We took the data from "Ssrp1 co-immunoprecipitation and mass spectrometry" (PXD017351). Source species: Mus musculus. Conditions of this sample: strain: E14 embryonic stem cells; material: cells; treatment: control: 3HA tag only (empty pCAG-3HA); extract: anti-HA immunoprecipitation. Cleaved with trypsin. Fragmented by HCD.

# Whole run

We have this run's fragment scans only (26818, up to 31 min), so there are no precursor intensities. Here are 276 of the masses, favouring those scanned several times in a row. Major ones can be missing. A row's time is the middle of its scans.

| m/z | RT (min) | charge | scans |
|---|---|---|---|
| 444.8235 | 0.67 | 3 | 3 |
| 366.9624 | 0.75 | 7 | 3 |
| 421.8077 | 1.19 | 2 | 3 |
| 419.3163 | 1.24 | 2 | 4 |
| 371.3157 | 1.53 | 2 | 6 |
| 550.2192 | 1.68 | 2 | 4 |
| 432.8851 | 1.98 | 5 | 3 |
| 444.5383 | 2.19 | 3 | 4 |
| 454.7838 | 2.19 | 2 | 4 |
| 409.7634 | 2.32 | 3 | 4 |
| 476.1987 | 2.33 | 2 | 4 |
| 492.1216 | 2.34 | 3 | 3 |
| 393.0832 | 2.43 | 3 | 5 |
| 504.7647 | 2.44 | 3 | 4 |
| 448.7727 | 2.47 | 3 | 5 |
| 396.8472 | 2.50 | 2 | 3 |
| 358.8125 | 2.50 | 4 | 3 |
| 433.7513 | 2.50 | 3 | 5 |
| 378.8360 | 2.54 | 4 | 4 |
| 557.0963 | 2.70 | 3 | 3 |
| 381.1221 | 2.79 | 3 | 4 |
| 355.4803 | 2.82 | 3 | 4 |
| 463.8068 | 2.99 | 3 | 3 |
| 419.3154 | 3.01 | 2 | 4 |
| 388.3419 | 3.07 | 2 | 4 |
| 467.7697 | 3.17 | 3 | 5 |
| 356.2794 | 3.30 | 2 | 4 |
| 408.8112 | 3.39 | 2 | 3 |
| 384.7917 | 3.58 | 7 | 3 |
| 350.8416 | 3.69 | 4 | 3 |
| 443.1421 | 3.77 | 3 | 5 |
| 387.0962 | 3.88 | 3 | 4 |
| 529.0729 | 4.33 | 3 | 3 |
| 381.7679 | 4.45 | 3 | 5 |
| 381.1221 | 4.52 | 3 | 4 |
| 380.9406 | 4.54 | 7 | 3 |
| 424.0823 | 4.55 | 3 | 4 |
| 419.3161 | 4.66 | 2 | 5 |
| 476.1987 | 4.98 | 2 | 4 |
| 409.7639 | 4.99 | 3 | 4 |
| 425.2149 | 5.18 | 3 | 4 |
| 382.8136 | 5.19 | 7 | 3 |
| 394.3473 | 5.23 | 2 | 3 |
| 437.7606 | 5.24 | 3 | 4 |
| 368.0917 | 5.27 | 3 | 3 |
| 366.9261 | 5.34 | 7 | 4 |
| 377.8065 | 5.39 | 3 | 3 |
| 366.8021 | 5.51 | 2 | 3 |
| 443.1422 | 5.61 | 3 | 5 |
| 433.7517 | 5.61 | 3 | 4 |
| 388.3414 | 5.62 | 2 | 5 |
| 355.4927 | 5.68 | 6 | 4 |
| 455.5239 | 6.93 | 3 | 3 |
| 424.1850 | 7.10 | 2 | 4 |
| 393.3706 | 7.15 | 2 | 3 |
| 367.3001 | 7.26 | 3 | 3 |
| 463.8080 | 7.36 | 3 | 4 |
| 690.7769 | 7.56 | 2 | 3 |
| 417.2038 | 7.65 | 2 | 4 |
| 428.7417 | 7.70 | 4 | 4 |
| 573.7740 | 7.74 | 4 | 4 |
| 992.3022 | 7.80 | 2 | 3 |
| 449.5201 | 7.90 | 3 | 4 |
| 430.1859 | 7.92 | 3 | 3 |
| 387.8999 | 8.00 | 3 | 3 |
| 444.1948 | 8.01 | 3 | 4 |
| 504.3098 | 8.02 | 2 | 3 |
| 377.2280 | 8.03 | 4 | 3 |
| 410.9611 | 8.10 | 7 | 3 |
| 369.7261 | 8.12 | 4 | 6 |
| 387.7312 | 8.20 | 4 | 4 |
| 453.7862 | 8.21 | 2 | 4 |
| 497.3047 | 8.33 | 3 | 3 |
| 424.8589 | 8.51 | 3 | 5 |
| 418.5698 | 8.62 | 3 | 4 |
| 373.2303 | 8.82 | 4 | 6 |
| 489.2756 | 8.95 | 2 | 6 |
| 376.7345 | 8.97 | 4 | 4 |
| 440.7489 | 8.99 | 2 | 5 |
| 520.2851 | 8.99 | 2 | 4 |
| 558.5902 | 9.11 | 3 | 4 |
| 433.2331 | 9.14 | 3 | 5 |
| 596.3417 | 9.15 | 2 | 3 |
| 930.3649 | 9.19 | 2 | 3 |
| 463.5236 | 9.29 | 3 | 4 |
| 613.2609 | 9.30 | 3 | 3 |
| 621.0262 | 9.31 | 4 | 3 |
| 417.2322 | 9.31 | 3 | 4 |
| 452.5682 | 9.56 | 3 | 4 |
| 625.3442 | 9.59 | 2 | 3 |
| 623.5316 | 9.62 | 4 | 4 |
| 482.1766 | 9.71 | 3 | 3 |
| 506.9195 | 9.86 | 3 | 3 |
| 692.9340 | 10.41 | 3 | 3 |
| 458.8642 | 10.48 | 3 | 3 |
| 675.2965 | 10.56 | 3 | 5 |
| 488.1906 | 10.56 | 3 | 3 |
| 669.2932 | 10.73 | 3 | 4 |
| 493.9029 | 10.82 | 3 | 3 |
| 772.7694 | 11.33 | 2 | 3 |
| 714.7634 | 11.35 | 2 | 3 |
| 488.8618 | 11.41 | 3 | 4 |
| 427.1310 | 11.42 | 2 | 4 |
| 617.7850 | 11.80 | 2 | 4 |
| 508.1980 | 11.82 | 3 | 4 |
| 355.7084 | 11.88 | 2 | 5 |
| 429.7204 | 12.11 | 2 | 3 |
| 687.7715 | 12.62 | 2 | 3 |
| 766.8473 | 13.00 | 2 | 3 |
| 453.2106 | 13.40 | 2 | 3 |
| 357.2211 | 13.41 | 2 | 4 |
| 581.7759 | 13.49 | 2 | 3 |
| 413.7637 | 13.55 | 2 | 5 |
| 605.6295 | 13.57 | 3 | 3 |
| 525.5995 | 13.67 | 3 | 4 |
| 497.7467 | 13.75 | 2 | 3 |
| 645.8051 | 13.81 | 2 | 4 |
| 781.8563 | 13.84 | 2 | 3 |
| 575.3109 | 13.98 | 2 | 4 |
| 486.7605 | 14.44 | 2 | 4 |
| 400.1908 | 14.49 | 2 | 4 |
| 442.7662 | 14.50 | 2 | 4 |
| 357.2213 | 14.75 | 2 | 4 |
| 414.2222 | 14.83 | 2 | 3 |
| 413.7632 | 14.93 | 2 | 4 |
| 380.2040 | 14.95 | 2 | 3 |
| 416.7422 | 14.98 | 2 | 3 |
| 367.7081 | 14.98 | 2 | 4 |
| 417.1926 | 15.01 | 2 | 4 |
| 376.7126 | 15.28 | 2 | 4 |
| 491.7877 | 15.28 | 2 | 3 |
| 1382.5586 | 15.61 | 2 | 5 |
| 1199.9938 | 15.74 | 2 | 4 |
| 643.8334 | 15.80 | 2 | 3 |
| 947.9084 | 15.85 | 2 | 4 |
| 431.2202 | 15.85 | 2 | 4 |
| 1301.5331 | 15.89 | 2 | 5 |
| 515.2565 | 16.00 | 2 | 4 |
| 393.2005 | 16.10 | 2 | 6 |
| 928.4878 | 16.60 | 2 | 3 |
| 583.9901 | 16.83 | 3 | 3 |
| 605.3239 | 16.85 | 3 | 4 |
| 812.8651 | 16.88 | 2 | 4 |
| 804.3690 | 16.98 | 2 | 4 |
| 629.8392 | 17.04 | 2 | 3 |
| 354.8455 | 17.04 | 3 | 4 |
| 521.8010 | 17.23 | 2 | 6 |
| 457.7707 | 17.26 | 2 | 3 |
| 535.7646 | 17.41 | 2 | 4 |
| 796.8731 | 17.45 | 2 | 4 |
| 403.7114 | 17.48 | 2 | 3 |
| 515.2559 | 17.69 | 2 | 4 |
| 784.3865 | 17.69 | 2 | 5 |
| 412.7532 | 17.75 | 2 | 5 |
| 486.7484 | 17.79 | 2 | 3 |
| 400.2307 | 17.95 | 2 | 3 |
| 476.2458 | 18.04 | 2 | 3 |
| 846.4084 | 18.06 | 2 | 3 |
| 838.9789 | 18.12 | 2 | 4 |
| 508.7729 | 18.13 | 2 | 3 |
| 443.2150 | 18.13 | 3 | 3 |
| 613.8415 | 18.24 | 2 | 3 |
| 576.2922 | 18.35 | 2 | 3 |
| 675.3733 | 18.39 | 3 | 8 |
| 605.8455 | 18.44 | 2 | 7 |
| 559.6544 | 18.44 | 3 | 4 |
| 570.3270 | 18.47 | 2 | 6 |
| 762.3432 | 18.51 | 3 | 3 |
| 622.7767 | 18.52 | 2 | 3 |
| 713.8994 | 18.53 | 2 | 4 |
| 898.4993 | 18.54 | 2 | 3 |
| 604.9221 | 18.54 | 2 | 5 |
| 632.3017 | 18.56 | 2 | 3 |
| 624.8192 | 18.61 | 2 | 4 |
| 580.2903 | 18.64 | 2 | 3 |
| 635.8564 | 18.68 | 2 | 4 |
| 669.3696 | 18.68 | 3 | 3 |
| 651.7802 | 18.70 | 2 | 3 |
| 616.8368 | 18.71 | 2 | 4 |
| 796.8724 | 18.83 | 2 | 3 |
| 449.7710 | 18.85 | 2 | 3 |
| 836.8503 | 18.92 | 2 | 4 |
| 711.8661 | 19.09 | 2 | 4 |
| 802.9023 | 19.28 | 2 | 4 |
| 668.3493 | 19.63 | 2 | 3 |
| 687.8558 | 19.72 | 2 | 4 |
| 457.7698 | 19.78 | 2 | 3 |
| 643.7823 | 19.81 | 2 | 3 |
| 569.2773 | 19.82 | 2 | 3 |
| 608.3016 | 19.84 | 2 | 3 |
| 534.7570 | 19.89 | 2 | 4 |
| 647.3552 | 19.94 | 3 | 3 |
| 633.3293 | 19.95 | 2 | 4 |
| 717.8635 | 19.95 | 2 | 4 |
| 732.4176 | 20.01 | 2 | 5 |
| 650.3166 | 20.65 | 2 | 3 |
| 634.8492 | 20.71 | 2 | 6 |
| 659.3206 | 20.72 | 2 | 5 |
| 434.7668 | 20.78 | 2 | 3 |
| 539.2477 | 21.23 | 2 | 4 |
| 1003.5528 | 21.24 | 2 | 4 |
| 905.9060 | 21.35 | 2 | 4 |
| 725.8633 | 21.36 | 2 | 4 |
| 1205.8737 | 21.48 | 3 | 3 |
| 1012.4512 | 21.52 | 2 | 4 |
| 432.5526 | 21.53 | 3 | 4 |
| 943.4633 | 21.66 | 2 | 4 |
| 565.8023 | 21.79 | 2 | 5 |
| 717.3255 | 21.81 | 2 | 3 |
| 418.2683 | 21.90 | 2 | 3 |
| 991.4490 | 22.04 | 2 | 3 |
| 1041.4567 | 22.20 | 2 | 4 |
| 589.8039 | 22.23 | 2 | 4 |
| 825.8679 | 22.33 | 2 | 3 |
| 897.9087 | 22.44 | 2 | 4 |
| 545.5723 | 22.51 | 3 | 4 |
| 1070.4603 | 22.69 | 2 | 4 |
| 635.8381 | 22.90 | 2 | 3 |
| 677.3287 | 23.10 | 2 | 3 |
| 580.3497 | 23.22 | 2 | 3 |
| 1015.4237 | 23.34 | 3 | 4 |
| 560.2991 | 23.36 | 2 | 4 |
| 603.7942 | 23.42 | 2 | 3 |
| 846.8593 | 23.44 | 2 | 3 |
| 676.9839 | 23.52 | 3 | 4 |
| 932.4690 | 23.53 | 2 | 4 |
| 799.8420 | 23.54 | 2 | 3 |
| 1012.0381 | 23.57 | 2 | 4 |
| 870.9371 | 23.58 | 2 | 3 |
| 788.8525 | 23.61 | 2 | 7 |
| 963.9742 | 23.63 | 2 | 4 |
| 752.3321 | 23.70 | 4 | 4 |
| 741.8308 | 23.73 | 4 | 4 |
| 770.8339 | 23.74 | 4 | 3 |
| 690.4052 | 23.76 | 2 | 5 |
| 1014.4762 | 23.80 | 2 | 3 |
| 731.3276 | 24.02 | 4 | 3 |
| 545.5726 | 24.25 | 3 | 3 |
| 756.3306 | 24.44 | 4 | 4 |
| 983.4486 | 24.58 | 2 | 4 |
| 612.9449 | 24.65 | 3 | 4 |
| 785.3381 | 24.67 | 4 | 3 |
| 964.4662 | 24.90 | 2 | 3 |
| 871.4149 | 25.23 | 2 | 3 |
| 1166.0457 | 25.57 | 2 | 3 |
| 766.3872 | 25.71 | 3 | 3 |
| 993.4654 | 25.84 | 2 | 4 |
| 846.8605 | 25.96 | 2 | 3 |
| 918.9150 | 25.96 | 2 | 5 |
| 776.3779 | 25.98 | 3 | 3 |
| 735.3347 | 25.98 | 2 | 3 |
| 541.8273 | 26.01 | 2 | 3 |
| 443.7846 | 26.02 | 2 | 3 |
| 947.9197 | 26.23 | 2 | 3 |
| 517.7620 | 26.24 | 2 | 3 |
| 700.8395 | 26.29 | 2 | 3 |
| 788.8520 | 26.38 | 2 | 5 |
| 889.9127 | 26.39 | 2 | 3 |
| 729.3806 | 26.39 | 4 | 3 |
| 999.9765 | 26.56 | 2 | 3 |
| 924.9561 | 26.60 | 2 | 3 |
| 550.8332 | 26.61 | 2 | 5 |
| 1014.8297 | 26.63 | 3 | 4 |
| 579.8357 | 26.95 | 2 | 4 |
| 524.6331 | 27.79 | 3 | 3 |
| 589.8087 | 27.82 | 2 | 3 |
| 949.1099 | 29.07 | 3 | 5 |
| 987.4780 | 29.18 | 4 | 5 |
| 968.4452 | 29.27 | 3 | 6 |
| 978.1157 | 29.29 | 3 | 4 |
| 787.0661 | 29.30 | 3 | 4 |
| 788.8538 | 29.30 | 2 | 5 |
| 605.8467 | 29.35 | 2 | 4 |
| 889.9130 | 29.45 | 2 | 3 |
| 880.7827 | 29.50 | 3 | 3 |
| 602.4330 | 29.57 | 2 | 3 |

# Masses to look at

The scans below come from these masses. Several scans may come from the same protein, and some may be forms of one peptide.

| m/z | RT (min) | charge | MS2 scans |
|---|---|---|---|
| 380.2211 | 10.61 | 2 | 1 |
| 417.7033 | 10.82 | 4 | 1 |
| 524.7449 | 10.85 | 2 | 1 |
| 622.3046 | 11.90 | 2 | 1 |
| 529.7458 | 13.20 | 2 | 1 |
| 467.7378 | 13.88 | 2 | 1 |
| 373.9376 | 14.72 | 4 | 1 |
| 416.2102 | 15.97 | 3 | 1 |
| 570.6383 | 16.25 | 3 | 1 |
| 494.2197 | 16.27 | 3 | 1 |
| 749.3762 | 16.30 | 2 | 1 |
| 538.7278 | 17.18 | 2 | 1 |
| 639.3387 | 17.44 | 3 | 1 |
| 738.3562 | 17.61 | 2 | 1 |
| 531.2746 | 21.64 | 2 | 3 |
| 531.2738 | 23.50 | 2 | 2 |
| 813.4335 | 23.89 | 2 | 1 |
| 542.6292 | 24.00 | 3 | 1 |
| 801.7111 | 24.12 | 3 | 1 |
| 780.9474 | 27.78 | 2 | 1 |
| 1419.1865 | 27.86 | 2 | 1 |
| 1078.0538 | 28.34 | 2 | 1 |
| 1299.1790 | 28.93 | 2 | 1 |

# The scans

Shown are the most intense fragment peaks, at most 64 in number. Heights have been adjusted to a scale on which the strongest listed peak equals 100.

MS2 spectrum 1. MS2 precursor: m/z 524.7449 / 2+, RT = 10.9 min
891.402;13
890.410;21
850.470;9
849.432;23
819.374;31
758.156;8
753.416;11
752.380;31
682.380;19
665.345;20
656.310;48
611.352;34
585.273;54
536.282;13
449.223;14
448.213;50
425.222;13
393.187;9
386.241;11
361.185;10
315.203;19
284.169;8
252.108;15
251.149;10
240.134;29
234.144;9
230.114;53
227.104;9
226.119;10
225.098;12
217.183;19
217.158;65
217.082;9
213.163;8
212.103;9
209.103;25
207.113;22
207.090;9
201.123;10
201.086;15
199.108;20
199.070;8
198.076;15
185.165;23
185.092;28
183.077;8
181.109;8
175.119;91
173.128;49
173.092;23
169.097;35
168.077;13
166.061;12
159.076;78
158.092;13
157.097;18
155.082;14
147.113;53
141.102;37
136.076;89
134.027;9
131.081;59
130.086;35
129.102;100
Fragment ions: 175.119 y1; 361.185 y3; 448.213 y4; 585.273 y5; 656.310 y6; 819.374 y7; 890.410 y8; 159.076 b2; 230.114 b3; 158.092 y1-NH3; 212.103 b3-H2O; 131.081 a2; 136.076 Y immonium
Assignment: SAAYAHSADR
Confidence: 0.99

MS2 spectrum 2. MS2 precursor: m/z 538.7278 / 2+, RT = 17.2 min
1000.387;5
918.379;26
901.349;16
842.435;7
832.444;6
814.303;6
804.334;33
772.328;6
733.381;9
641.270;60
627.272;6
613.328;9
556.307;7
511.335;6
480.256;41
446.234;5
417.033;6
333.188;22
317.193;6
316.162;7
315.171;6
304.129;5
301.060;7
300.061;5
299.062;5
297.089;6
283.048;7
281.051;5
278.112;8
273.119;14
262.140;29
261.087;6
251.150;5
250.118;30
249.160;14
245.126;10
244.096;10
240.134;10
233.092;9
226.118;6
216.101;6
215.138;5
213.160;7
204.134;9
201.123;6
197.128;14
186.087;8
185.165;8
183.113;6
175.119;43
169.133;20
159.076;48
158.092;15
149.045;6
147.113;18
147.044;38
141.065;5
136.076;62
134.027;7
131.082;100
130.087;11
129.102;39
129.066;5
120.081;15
Fragment ions: 175.119 y1; 333.188 y3; 480.256 y4; 641.270 y5; 804.334 y6; 918.379 y7; 159.076 b2; 273.119 b3; 158.092 y1-NH3; 316.162 y3-NH3; 901.349 y7-NH3; 141.065 b2-H2O; 131.082 a2; 245.126 a3; 186.087 internal-AN; 250.118 internal-NY-CO; 278.112 internal-NY; 120.081 F immonium; 136.076 Y immonium
Assignment: SANYC[+58.0055]FASR
Confidence: 0.90

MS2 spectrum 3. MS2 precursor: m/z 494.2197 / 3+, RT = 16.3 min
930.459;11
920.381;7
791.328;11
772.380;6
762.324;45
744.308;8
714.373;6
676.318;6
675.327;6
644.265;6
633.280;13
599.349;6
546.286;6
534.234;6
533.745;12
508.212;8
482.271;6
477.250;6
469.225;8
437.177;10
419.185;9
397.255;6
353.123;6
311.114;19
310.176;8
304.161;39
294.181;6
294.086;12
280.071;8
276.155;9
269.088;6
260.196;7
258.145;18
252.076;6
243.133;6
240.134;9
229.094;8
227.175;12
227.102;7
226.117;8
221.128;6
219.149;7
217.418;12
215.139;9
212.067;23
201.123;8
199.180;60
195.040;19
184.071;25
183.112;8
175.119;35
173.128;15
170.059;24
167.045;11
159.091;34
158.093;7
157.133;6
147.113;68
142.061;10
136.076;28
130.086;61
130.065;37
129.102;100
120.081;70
Fragment ions: 147.113 y1; 276.155 y2; 469.225 y7²⁺; 533.745 y8²⁺; 229.094 b2; 129.102 y1-H2O; 130.086 y1-NH3; 258.145 y2-H2O; 212.067 b2-NH3; 120.081 F immonium; 159.091 W immonium
Assignment: NNWEDRENFEK
Confidence: 0.99

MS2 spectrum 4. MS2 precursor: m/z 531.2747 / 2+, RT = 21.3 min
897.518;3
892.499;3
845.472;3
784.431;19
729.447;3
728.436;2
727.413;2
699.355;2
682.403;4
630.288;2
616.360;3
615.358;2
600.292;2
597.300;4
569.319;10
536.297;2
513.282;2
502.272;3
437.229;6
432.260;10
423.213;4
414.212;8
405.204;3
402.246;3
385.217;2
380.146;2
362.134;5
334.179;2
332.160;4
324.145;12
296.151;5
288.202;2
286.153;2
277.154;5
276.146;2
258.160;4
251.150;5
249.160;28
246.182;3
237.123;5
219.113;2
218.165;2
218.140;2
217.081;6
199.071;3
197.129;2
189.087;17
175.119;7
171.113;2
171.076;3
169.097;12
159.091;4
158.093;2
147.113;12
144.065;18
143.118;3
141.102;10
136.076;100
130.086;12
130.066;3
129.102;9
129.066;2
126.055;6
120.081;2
Fragment ions: 147.113 y1; 246.182 y2; 432.260 y3; 569.319 y4; 682.403 y5; 845.472 y6; 217.081 b2; 380.146 b3; 630.288 b5; 129.102 y1-H2O; 130.086 y1-NH3; 199.071 b2-H2O; 362.134 b3-H2O; 189.087 a2; 249.160 internal-YI-CO; 251.150 internal-IH; 258.160 internal-WV-CO; 277.154 internal-YI; 286.153 internal-WV; 296.151 internal-HW-CO; 324.145 internal-HW; 414.212 internal-YIH; 423.213 internal-HWV; 437.229 internal-IHW; 536.297 internal-IHWV; 600.292 internal-YIHW; 136.076 Y immonium; 159.091 W immonium
Assignment: DTYIHWVK
Confidence: 0.99

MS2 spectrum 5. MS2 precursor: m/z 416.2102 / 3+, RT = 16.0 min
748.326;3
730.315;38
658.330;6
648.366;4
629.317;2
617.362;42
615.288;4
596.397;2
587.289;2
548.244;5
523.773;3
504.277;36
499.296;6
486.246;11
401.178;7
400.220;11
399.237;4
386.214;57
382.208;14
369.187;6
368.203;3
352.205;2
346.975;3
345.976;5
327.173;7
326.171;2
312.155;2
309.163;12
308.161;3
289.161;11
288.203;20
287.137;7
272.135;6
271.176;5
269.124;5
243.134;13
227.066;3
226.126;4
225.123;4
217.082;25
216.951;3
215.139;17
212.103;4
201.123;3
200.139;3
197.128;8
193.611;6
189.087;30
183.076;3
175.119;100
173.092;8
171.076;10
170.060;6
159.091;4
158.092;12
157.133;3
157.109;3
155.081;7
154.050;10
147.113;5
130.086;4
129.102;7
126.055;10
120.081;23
Fragment ions: 175.119 y1; 289.161 y2; 386.214 y3; 193.611 y3²⁺; 499.296 y4; 523.773 y8²⁺; 748.326 b6; 157.109 y1-H2O; 158.092 y1-NH3; 272.135 y2-NH3; 368.203 y3-H2O; 369.187 y3-NH3; 183.076 b2-H2O; 486.246 b4-H2O; 615.288 b5-H2O; 730.315 b6-H2O; 173.092 a2; 212.103 internal-PN; 326.171 internal-DLP; 401.178 internal-RED; 548.244 internal-FRED; 120.081 F immonium
Assignment: EAFREDLPNR
Confidence: 0.99

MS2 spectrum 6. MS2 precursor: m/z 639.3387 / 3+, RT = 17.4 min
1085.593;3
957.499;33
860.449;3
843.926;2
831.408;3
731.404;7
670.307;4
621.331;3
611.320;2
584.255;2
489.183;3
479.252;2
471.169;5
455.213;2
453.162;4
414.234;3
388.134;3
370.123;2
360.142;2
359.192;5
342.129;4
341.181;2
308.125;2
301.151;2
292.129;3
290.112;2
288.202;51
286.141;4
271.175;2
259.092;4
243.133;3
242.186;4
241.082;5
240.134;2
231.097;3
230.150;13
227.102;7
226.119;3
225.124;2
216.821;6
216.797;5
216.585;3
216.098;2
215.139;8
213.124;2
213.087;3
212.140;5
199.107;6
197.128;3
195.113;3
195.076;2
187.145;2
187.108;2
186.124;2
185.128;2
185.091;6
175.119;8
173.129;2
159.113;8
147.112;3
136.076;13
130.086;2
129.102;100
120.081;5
Fragment ions: 175.119 y1; 288.202 y2; 731.404 y6; 860.449 y7; 957.499 y8; 479.252 y8²⁺; 1085.593 y9; 843.926 y14²⁺; 230.150 b2; 359.192 b3; 831.408 b7; 271.175 y2-NH3; 212.140 b2-H2O; 213.124 b2-NH3; 341.181 b3-H2O; 342.129 internal-EET-H2O; 360.142 internal-EET; 370.123 internal-EEE-H2O; 388.134 internal-EEE; 489.183 internal-EEET; 670.307 internal-PESQLD
Assignment: TKEEETLKPESQLDLR
Confidence: 0.99

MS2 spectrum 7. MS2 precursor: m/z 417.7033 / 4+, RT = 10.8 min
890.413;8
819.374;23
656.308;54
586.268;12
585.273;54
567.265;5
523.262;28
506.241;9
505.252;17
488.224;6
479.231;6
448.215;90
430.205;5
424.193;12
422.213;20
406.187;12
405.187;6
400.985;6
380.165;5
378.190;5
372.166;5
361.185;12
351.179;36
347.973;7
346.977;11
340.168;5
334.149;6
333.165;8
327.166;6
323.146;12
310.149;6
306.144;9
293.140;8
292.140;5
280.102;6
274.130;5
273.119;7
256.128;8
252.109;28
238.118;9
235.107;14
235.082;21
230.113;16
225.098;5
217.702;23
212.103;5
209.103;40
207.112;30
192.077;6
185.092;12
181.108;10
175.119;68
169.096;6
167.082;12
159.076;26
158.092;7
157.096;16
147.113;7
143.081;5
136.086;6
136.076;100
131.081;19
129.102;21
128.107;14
Relative to scan 1, the neutral mass is about 619.31 Da heavier. Shared peaks include scan 1's y1, y3, y4, y5, y6, y7 and y8.
Fragment ions: 175.119 y1; 361.185 y3; 448.215 y4; 585.273 y5; 293.140 y5²⁺; 656.308 y6; 819.374 y7; 890.413 y8; 351.179 b3; 422.213 b4; 523.262 b5; 158.092 y1-NH3; 273.119 y2-NH3; 430.205 y4-H2O; 567.265 y5-H2O; 333.165 b3-H2O; 334.149 b3-NH3; 405.187 b4-NH3; 505.252 b5-H2O; 506.241 b5-NH3; 131.081 internal-SA-CO; 143.081 internal-AA; 157.096 internal-PS-CO; 159.076 internal-SA; 167.082 internal-PS-H2O; 181.108 internal-HA-CO; 185.092 internal-PS; 207.112 internal-AY-CO; 209.103 internal-HA; 212.103 internal-SAA-H2O; 225.098 internal-HS; 230.113 internal-SAA; 235.107 internal-AY; 238.118 internal-PSA-H2O; 252.109 internal-NH; 256.128 internal-PSA; 292.140 internal-HAT-H2O; 306.144 internal-AAY; 310.149 internal-HAT; 323.146 internal-NHA; 327.166 internal-PSAA; 372.166 internal-YAH; 424.193 internal-NHAT; 136.076 Y immonium
Assignment: VNHATPSAAYAHSADR
Confidence: 0.99

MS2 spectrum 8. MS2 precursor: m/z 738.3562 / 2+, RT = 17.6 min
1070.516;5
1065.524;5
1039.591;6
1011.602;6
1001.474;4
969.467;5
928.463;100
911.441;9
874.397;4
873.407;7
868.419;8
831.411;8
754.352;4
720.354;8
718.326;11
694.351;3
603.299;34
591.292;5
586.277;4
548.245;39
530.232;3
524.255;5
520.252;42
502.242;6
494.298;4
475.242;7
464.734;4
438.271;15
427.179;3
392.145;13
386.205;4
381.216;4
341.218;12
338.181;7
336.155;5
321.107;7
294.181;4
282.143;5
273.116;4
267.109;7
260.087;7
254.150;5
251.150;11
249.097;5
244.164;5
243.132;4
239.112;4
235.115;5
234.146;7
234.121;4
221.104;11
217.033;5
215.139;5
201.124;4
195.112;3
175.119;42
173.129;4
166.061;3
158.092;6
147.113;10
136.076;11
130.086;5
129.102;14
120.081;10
Fragment ions: 175.119 y1; 338.181 y2; 475.242 y3; 603.299 y4; 718.326 y5; 831.411 y6; 928.463 y7; 464.734 y7²⁺; 1065.524 y8; 282.143 b3; 548.245 b5; 873.407 b8; 1001.474 b9; 158.092 y1-NH3; 586.277 y4-NH3; 911.441 y7-NH3; 524.255 y8-H2O²⁺; 530.232 b5-H2O; 254.150 a3; 520.252 a5; 215.139 internal-LE-CO; 239.112 internal-EH-CO; 243.132 internal-LE; 249.097 internal-EH-H2O; 267.109 internal-EH; 754.352 internal-PLDQHY; 136.076 Y immonium
Assignment: (-17.03)-QGLEHPLDQHYR
Confidence: 0.99

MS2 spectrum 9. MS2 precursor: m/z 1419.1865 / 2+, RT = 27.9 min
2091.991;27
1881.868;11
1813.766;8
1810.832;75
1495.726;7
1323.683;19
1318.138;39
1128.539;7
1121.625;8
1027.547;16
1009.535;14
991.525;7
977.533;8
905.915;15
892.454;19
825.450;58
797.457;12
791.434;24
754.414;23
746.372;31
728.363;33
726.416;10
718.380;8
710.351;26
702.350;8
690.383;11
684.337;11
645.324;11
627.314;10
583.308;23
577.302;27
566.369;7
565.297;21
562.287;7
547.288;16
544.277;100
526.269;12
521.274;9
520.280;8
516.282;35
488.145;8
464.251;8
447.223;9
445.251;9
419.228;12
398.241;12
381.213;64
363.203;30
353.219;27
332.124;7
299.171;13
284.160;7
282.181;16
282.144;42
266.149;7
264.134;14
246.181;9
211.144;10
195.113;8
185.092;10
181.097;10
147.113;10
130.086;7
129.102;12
Fragment ions: 147.113 y1; 246.181 y2; 520.280 y4; 577.302 y5; 690.383 y6; 791.434 y7; 977.533 y9; 1323.683 y13; 1495.726 y15; 1810.832 y18; 905.915 y18²⁺; 1881.868 y19; 2091.991 y21; 1318.138 y26²⁺; 583.308 b6; 746.372 b7; 1027.547 b10; 129.102 y1-H2O; 130.086 y1-NH3; 185.092 b2-H2O; 282.144 b3-H2O; 565.297 b6-H2O; 728.363 b7-H2O; 1009.535 b10-H2O; 718.380 a7; 195.113 internal-PP; 211.144 internal-PL; 266.149 internal-PSV-H2O; 282.181 internal-PLA; 284.160 internal-PSV; 381.213 internal-PPSV; 447.223 internal-PSVY; 488.145 internal-PGC[+58.0055]GD; 544.277 internal-PPSVY
Assignment: TTPPSVYPLAPGC[+58.0055]GDTTGSSVTLGC[+58.0055]LVK
Confidence: 0.90

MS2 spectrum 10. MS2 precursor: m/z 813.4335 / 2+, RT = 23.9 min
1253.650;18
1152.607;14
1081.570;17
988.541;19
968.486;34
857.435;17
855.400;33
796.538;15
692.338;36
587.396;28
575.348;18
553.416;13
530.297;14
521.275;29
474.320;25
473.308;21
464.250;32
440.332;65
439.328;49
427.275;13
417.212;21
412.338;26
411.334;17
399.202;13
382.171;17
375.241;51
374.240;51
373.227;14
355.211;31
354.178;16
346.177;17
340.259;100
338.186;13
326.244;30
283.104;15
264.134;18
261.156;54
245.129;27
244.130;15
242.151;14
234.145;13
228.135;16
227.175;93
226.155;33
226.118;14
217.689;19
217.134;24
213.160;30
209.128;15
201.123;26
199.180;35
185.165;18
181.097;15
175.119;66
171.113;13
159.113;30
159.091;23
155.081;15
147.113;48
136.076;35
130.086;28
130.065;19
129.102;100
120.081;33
Fragment ions: 147.113 y1; 464.250 y4; 521.275 y5; 692.338 y7; 855.400 y8; 968.486 y9; 1081.570 y10; 1152.607 y11; 1253.650 y12; 226.155 b2; 373.227 b3; 129.102 y1-H2O; 130.086 y1-NH3; 209.128 b2-NH3; 355.211 b3-H2O; 346.177 internal-PFT; 417.212 internal-PFTA; 530.297 internal-PFTAI; 120.081 F immonium; 136.076 Y immonium
Assignment: KPFTAILYGNGPGYK
Confidence: 0.90

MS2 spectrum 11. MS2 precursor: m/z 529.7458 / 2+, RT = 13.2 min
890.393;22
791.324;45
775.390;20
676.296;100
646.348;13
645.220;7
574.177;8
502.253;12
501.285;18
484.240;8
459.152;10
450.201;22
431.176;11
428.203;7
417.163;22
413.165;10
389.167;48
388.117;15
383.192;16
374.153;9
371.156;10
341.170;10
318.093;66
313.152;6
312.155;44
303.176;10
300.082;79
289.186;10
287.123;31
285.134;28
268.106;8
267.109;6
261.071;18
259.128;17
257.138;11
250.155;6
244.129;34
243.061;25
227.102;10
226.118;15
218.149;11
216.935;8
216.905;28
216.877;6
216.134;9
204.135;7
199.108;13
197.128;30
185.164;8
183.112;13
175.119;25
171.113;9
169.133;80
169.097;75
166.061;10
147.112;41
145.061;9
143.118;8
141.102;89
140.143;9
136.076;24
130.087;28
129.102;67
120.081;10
Fragment ions: 147.112 y1; 218.149 y2; 289.186 y3; 450.201 y4; 676.296 y6; 791.324 y7; 890.393 y8; 169.097 b2; 383.192 b4; 129.102 y1-H2O; 130.087 y1-NH3; 250.155 b3-H2O; 141.102 a2; 312.155 internal-PVD; 388.117 internal-PEC[+58.0055]; 459.152 internal-PEC[+58.0055]A
Assignment: APVDPEC[+58.0055]AAK
Confidence: 0.90

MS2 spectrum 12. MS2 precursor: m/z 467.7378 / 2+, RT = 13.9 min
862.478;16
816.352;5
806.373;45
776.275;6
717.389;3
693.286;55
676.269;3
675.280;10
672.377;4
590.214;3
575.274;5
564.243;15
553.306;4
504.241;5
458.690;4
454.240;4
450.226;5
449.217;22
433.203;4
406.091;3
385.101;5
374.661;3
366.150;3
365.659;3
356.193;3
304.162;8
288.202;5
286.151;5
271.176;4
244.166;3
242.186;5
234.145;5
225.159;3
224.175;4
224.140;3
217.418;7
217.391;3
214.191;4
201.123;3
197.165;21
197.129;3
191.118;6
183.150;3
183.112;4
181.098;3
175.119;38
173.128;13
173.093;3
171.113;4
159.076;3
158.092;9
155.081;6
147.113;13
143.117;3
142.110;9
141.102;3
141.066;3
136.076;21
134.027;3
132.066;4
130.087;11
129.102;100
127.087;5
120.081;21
Fragment ions: 175.119 y1; 288.202 y2; 449.217 y3; 564.243 y4; 693.286 y5; 806.373 y6; 242.186 b2; 158.092 y1-NH3; 271.176 y2-NH3; 675.280 y5-H2O; 224.175 b2-H2O; 225.159 b2-NH3; 214.191 a2; 406.091 internal-EDC[+58.0055]
Assignment: KIEDC[+58.0055]IR
Confidence: 0.90

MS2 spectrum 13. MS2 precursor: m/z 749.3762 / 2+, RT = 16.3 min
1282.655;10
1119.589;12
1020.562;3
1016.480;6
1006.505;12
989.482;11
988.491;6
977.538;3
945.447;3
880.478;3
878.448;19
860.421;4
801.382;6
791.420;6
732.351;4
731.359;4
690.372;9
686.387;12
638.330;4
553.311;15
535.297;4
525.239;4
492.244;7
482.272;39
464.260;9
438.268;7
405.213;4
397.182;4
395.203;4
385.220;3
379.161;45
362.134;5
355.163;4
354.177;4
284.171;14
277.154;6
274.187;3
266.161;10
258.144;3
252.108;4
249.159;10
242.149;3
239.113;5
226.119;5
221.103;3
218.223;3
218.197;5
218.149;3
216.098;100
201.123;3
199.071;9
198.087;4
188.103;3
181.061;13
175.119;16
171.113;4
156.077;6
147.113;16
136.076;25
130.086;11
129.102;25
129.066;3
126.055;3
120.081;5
Fragment ions: 147.113 y1; 284.171 y2; 385.220 y3; 482.272 y4; 553.311 y5; 690.372 y6; 791.420 y7; 878.448 y8; 1006.505 y9; 1119.589 y10; 1282.655 y11; 216.098 b2; 379.161 b3; 492.244 b4; 945.447 b8; 1016.480 b9; 129.102 y1-H2O; 130.086 y1-NH3; 266.161 y2-H2O; 464.260 y4-H2O; 535.297 y5-H2O; 988.491 y9-H2O; 989.482 y9-NH3; 198.087 b2-H2O; 199.071 b2-NH3; 362.134 b3-NH3; 188.103 a2; 221.103 internal-TH-H2O; 239.113 internal-TH; 242.149 internal-LQ; 249.159 internal-YL-CO; 277.154 internal-YL; 397.182 internal-STHA; 405.213 internal-QYL; 136.076 Y immonium
Assignment: SQYLQSTHAPTHK
Confidence: 0.99

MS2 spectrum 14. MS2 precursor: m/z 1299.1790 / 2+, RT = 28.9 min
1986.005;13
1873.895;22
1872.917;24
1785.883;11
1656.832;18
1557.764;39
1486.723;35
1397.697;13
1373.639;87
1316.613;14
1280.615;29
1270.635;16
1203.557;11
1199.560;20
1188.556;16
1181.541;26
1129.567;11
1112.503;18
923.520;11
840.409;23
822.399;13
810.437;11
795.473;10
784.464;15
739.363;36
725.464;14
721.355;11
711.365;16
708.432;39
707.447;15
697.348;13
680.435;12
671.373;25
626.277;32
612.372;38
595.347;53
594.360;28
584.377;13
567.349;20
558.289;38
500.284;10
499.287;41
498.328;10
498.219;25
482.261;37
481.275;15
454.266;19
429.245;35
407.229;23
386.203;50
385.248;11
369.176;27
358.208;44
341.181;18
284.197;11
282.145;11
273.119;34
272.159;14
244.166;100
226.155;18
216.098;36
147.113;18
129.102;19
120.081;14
Fragment ions: 147.113 y1; 244.166 y2; 358.208 y3; 429.245 y4; 558.289 y5; 671.373 y6; 784.464 y7; 1188.556 y10; 1316.613 y11; 1373.639 y12; 1486.723 y13; 1557.764 y14; 1656.832 y15; 1785.883 y16; 1872.917 y17; 216.098 b2; 273.119 b3; 386.203 b4; 499.287 b5; 612.372 b6; 129.102 y1-H2O; 226.155 y2-H2O; 341.181 y3-NH3; 369.176 b4-NH3; 481.275 b5-H2O; 482.261 b5-NH3; 594.360 b6-H2O; 595.347 b6-NH3; 707.447 b7-H2O; 708.432 b7-NH3; 923.520 b9-H2O; 584.377 a6; 272.159 internal-TGL; 284.197 internal-GLL; 385.248 internal-TGLL
Assignment: NTGLLLLSEVALGQC[+58.0055]NELLEANPK
Confidence: 0.90

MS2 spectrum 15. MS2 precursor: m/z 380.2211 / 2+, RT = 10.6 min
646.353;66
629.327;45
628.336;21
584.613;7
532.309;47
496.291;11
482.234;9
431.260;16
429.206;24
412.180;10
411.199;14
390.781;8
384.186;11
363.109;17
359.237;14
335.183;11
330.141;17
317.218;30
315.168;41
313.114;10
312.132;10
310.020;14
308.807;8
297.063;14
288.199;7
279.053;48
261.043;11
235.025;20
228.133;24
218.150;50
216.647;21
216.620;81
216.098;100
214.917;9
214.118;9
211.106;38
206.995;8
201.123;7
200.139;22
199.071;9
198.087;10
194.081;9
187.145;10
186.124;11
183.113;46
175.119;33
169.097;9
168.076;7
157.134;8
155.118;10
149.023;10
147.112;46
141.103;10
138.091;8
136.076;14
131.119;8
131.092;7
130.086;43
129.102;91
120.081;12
Fragment ions: 147.112 y1; 218.150 y2; 317.218 y3; 431.260 y4; 532.309 y5; 646.353 y6; 228.133 b2; 129.102 y1-H2O; 130.086 y1-NH3; 201.123 y2-NH3; 628.336 y6-H2O; 629.327 y6-NH3; 315.168 y6-NH3²⁺; 211.106 b2-NH3; 200.139 a2; 312.132 internal-NTN-H2O; 330.141 internal-NTN; 429.206 internal-NTNV
Assignment: LNTNVAK
Confidence: 0.99

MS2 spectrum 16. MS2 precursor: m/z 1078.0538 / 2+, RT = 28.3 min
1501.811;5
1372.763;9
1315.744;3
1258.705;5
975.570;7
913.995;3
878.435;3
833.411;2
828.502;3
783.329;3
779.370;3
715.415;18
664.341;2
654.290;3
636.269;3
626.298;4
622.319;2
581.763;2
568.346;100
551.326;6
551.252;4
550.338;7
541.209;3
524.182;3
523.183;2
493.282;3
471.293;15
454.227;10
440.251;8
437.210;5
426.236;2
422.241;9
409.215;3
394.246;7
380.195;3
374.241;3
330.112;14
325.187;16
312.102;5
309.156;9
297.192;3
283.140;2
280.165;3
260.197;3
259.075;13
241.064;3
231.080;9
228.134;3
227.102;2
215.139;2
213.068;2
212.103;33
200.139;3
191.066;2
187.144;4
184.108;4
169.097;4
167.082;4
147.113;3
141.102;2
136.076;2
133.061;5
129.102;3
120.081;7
Fragment ions: 147.113 y1; 260.197 y2; 374.241 y3; 471.293 y4; 568.346 y5; 715.415 y6; 828.502 y7; 975.570 y8; 1315.744 y12; 1372.763 y13; 1501.811 y14; 259.075 b2; 330.112 b3; 541.209 b5; 654.290 b6; 783.329 b7; 129.102 y1-H2O; 551.326 y5-NH3; 241.064 b2-H2O; 312.102 b3-H2O; 524.182 b5-NH3; 231.080 a2; 626.298 a6; 141.102 internal-PA-CO; 169.097 internal-PA; 184.108 internal-PN-CO; 200.139 internal-NL-CO; 212.103 internal-PN; 228.134 internal-NL; 283.140 internal-APN; 309.156 internal-PPN; 325.187 internal-PNL; 380.195 internal-PAPN; 422.241 internal-PPNI; 454.227 internal-PNLE; 622.319 internal-PAPNLE; 120.081 F immonium
Assignment: C[+58.0055]PAPNLEGGPSVFIFPPNIK
Confidence: 0.90

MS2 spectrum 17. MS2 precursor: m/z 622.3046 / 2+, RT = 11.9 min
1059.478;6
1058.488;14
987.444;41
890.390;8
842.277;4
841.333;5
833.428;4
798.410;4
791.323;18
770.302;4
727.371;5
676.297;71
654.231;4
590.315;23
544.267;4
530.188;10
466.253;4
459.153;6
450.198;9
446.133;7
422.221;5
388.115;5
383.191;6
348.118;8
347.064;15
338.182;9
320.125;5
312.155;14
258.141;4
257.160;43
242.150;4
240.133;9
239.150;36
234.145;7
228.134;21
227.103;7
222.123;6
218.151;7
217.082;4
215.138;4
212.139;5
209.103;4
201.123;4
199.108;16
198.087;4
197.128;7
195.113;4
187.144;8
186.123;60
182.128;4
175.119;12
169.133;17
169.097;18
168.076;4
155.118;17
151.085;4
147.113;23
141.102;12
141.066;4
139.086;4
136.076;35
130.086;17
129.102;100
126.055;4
Against scan 11, the neutral mass is about 185.12 Da heavier. Shared peaks include that scan's y1, y2, y4, y6, y7 and y8.
Fragment ions: 147.113 y1; 218.151 y2; 450.198 y4; 676.297 y6; 791.323 y7; 890.390 y8; 987.444 y9; 1058.488 y10; 186.123 b2; 257.160 b3; 129.102 y1-H2O; 130.086 y1-NH3; 201.123 y2-NH3; 169.097 b2-NH3; 239.150 b3-H2O; 240.133 b3-NH3; 169.133 internal-PV-CO; 197.128 internal-PV; 199.108 internal-PE-CO; 227.103 internal-PE; 312.155 internal-PVD; 383.191 internal-APVD; 388.115 internal-PEC[+58.0055]; 459.153 internal-PEC[+58.0055]A; 530.188 internal-PEC[+58.0055]AA
Assignment: GKAPVDPEC[+58.0055]AAK
Confidence: 0.90

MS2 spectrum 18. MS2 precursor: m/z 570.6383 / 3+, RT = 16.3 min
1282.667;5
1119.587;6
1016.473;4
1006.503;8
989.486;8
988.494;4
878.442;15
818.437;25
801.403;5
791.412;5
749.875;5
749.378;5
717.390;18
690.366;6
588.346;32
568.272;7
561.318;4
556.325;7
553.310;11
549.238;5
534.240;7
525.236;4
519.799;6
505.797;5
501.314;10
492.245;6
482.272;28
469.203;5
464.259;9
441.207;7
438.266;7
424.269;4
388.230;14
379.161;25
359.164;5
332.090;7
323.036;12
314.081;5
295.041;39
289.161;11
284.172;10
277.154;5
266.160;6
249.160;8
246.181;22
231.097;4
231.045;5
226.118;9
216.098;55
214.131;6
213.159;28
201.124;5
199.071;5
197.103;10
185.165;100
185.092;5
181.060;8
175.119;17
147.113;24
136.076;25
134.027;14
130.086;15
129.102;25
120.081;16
Compared with scan 13, this peptide measures about 212.16 Da heavier. The peaks in common include scan 13's y4, y5, y6, y7, y8, y9, y10 and y11.
Fragment ions: 147.113 y1; 284.172 y2; 482.272 y4; 553.310 y5; 277.154 y5²⁺; 690.366 y6; 791.412 y7; 878.442 y8; 1006.503 y9; 1119.587 y10; 1282.667 y11; 749.378 y13²⁺; 213.159 b2; 129.102 y1-H2O; 130.086 y1-NH3; 266.160 y2-H2O; 464.259 y4-H2O; 988.494 y9-H2O; 989.486 y9-NH3; 185.165 a2; 379.161 internal-SQY; 492.245 internal-ISQY; 136.076 Y immonium; 749.875 y13²⁺ isotope
Assignment: VISQYLQSTHAPTHK
Confidence: 0.99

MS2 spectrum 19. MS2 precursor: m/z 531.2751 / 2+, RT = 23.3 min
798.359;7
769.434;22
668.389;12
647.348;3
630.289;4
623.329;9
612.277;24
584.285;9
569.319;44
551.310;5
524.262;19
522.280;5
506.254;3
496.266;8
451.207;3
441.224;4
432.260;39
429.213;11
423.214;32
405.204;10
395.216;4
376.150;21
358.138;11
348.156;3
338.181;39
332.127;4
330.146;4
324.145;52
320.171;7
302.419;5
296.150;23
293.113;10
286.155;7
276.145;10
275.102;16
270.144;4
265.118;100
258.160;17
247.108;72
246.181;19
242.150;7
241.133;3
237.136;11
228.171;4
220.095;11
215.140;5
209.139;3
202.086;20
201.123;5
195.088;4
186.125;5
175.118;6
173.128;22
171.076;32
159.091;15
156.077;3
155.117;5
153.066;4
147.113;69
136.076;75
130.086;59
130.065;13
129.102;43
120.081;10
The same precursor as scan 4, but 2 min later. Recurring here: that scan's b5, y1, y2, y3 and y4.
Fragment ions: 147.113 y1; 246.181 y2; 432.260 y3; 569.319 y4; 630.289 b5; 129.102 y1-H2O; 130.086 y1-NH3; 228.171 y2-H2O; 551.310 y4-H2O; 612.277 b5-H2O; 798.359 b6-H2O; 423.214 internal-HWV; 136.076 Y immonium; 159.091 W immonium
Assignment: DTYIHWVK
Confidence: 0.90

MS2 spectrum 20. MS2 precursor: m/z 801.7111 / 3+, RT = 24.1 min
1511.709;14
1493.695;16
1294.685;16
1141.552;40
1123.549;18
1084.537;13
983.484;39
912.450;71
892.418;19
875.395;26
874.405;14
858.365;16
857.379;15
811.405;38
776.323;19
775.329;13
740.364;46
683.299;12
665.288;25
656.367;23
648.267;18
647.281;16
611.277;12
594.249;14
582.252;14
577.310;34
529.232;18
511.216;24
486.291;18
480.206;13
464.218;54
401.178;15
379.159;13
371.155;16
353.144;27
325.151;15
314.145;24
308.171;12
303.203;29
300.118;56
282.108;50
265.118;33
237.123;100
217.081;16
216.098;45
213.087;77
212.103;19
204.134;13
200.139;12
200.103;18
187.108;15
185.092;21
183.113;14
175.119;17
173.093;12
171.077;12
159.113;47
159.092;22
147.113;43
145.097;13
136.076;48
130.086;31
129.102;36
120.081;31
Fragment ions: 147.113 y1; 303.203 y3; 464.218 y4; 577.310 y5; 740.364 y6; 811.405 y7; 912.450 y8; 983.484 y9; 1084.537 y10; 1141.552 y11; 1511.709 y15; 265.118 b2; 379.159 b3; 480.206 b4; 594.249 b5; 665.288 b6; 892.418 b8; 129.102 y1-H2O; 130.086 y1-NH3; 1123.549 y11-H2O; 1493.695 y15-H2O; 647.281 b6-H2O; 648.267 b6-NH3; 775.329 b7-H2O; 776.323 b7-NH3; 874.405 b8-H2O; 875.395 b8-NH3; 237.123 a2; 145.097 internal-TA-CO; 173.093 internal-TA; 185.092 internal-PD-CO; 200.103 internal-AQ; 213.087 internal-PD; 216.098 internal-NT; 282.108 internal-PDS-H2O; 300.118 internal-PDS; 314.145 internal-NAQ; 371.155 internal-PDSA; 401.178 internal-NTNA; 136.076 Y immonium
Assignment: TYNTNAQVPDSAGTATAYLC[+58.0055]GVK
Confidence: 0.90

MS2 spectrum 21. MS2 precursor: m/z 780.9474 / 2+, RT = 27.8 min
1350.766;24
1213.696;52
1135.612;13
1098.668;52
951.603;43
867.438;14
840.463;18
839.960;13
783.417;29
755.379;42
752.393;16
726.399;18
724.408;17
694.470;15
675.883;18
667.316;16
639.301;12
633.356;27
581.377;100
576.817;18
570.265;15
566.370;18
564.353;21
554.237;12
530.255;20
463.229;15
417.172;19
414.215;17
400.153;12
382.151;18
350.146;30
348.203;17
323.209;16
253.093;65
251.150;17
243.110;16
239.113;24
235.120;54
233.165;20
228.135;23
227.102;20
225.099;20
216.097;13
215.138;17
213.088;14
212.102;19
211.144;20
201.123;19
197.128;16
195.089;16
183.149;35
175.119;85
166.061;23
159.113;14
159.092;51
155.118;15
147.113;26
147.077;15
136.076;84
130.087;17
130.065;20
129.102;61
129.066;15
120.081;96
Fragment ions: 175.119 y1; 581.377 y5; 694.470 y6; 951.603 y9; 1098.668 y10; 1213.696 y11; 1350.766 y12; 675.883 y12²⁺; 724.408 y13²⁺; 211.144 b2; 348.203 b3; 463.229 b4; 667.316 b6; 867.438 b8; 564.353 y5-NH3; 183.149 a2; 350.146 internal-PHD; 554.237 internal-PHDFG; 120.081 F immonium
Assignment: IPHDFGLSIPPVIR
Confidence: 0.99

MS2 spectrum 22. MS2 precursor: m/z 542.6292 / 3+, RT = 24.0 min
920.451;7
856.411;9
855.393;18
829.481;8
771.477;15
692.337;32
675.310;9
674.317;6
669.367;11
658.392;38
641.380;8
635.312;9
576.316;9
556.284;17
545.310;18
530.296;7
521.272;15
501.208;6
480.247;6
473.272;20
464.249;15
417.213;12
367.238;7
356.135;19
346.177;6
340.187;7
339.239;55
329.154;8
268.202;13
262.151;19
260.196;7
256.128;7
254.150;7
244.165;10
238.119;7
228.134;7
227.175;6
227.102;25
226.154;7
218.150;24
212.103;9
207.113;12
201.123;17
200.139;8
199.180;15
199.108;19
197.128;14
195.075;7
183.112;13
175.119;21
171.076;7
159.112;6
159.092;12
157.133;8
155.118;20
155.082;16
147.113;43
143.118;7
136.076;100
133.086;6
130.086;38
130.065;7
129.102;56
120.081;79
The same neutral mass as scan 10, at another charge and at about the same time. Recurring here: that scan's b2, y1, y4, y5, y7 and y8.
Fragment ions: 147.113 y1; 464.249 y4; 521.272 y5; 635.312 y6; 692.337 y7; 855.393 y8; 226.154 b2; 545.310 b5; 658.392 b6; 771.477 b7; 129.102 y1-H2O; 130.086 y1-NH3; 675.310 y7-NH3; 155.082 internal-GP; 199.180 internal-IL-CO; 212.103 internal-GPG; 227.175 internal-IL; 346.177 internal-PFT; 417.213 internal-PFTA; 530.296 internal-PFTAI; 120.081 F immonium; 136.076 Y immonium
Assignment: KPFTAILYGNGPGYK
Confidence: 0.99

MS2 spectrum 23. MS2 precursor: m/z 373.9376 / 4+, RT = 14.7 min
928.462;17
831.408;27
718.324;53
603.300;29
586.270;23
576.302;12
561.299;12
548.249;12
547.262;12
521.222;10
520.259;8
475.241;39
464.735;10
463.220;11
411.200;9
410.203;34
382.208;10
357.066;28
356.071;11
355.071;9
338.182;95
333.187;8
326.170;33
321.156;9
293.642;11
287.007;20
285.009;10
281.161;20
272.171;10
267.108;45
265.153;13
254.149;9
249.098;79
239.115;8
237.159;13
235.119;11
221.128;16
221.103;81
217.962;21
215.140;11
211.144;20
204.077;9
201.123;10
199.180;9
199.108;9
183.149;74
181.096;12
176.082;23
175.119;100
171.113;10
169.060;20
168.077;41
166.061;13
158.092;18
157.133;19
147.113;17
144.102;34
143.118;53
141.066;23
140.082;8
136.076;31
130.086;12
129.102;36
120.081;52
Relative to scan 8, this peptide measures about 17.02 Da heavier. The peaks in common include that scan's y1, y2, y3, y4, y5, y6, y7 and y7²⁺.
Fragment ions: 175.119 y1; 338.182 y2; 475.241 y3; 603.300 y4; 718.324 y5; 831.408 y6; 928.462 y7; 464.735 y7²⁺; 321.156 y2-NH3; 586.270 y4-NH3; 293.642 y4-NH3²⁺; 168.077 b2-H2O; 169.060 b2-NH3; 281.161 b3-H2O; 410.203 b4-H2O; 547.262 b5-H2O; 548.249 b5-NH3; 158.092 a2; 326.170 internal-PLD; 136.076 Y immonium
Assignment: QGLEHPLDQHYR
Confidence: 0.99

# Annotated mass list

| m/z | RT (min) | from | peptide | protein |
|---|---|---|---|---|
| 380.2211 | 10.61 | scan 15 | LNTNVAK | Alpl |
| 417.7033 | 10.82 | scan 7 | VNHATPSAAYAHSADR | Alpl |
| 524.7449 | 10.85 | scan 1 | SAAYAHSADR | Alpl |
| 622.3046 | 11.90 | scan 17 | GKAPVDPEC[+58.0055]AAK | Parp2 |
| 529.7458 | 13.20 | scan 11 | APVDPEC[+58.0055]AAK | Parp2 |
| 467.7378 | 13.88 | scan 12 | KIEDC[+58.0055]IR | Parp2 |
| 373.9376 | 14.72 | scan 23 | QGLEHPLDQHYR | Parp2 |
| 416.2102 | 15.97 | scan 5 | EAFREDLPNR | Parp2 |
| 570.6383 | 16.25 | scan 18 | VISQYLQSTHAPTHK | Parp2 |
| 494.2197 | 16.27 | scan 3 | NNWEDRENFEK | Parp2 |
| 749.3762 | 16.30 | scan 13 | SQYLQSTHAPTHK | Parp2 |
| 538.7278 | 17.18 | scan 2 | SANYC[+58.0055]FASR | Parp2 |
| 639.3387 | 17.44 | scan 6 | TKEEETLKPESQLDLR | Parp2 |
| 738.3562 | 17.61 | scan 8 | (-17.03)-QGLEHPLDQHYR | Parp2 |
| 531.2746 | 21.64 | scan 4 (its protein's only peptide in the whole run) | DTYIHWVK | IgM heavy chain variable region (K7TQW9) (rests on one peptide) |
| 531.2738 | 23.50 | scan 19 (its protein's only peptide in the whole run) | DTYIHWVK | IgM heavy chain variable region (K7TQW9) (rests on one peptide) |
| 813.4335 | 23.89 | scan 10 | KPFTAILYGNGPGYK | Alpl |
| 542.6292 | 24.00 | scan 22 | KPFTAILYGNGPGYK | Alpl |
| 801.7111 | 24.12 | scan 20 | TYNTNAQVPDSAGTATAYLC[+58.0055]GVK | Alpl |
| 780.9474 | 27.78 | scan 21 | IPHDFGLSIPPVIR | Parp2 |
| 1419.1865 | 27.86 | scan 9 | TTPPSVYPLAPGC[+58.0055]GDTTGSSVTLGC[+58.0055]LVK | Ighg |
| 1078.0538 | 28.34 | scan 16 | C[+58.0055]PAPNLEGGPSVFIFPPNIK | Ighg |
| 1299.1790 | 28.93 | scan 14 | NTGLLLLSEVALGQC[+58.0055]NELLEANPK | Parp2 |

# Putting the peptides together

- Scans 1, 7, 10, 15, 20 and 22: 5 peptides of Alkaline phosphatase, tissue-nonspecific isozyme (Alpl, P09242). These scans cover residues 46-52, 100-122, 169-184 and 408-422 of its 524 residues.
- Scans 2, 3, 5, 6, 8, 11, 12, 13, 14, 17, 18, 21 and 23: 12 peptides of Poly [ADP-ribose] polymerase 2 (Parp2, O88554). These scans cover residues 70-81, 166-176, 198-213, 260-266, 285-298, 328-339, 357-371, 390-399, 446-454 and 457-480 of its 559 residues.
- Scans 9 and 16: 2 peptides of Ighg protein (Ighg, Q8R3H6). These scans cover residues 141-168 and 256-275 of its 474 residues.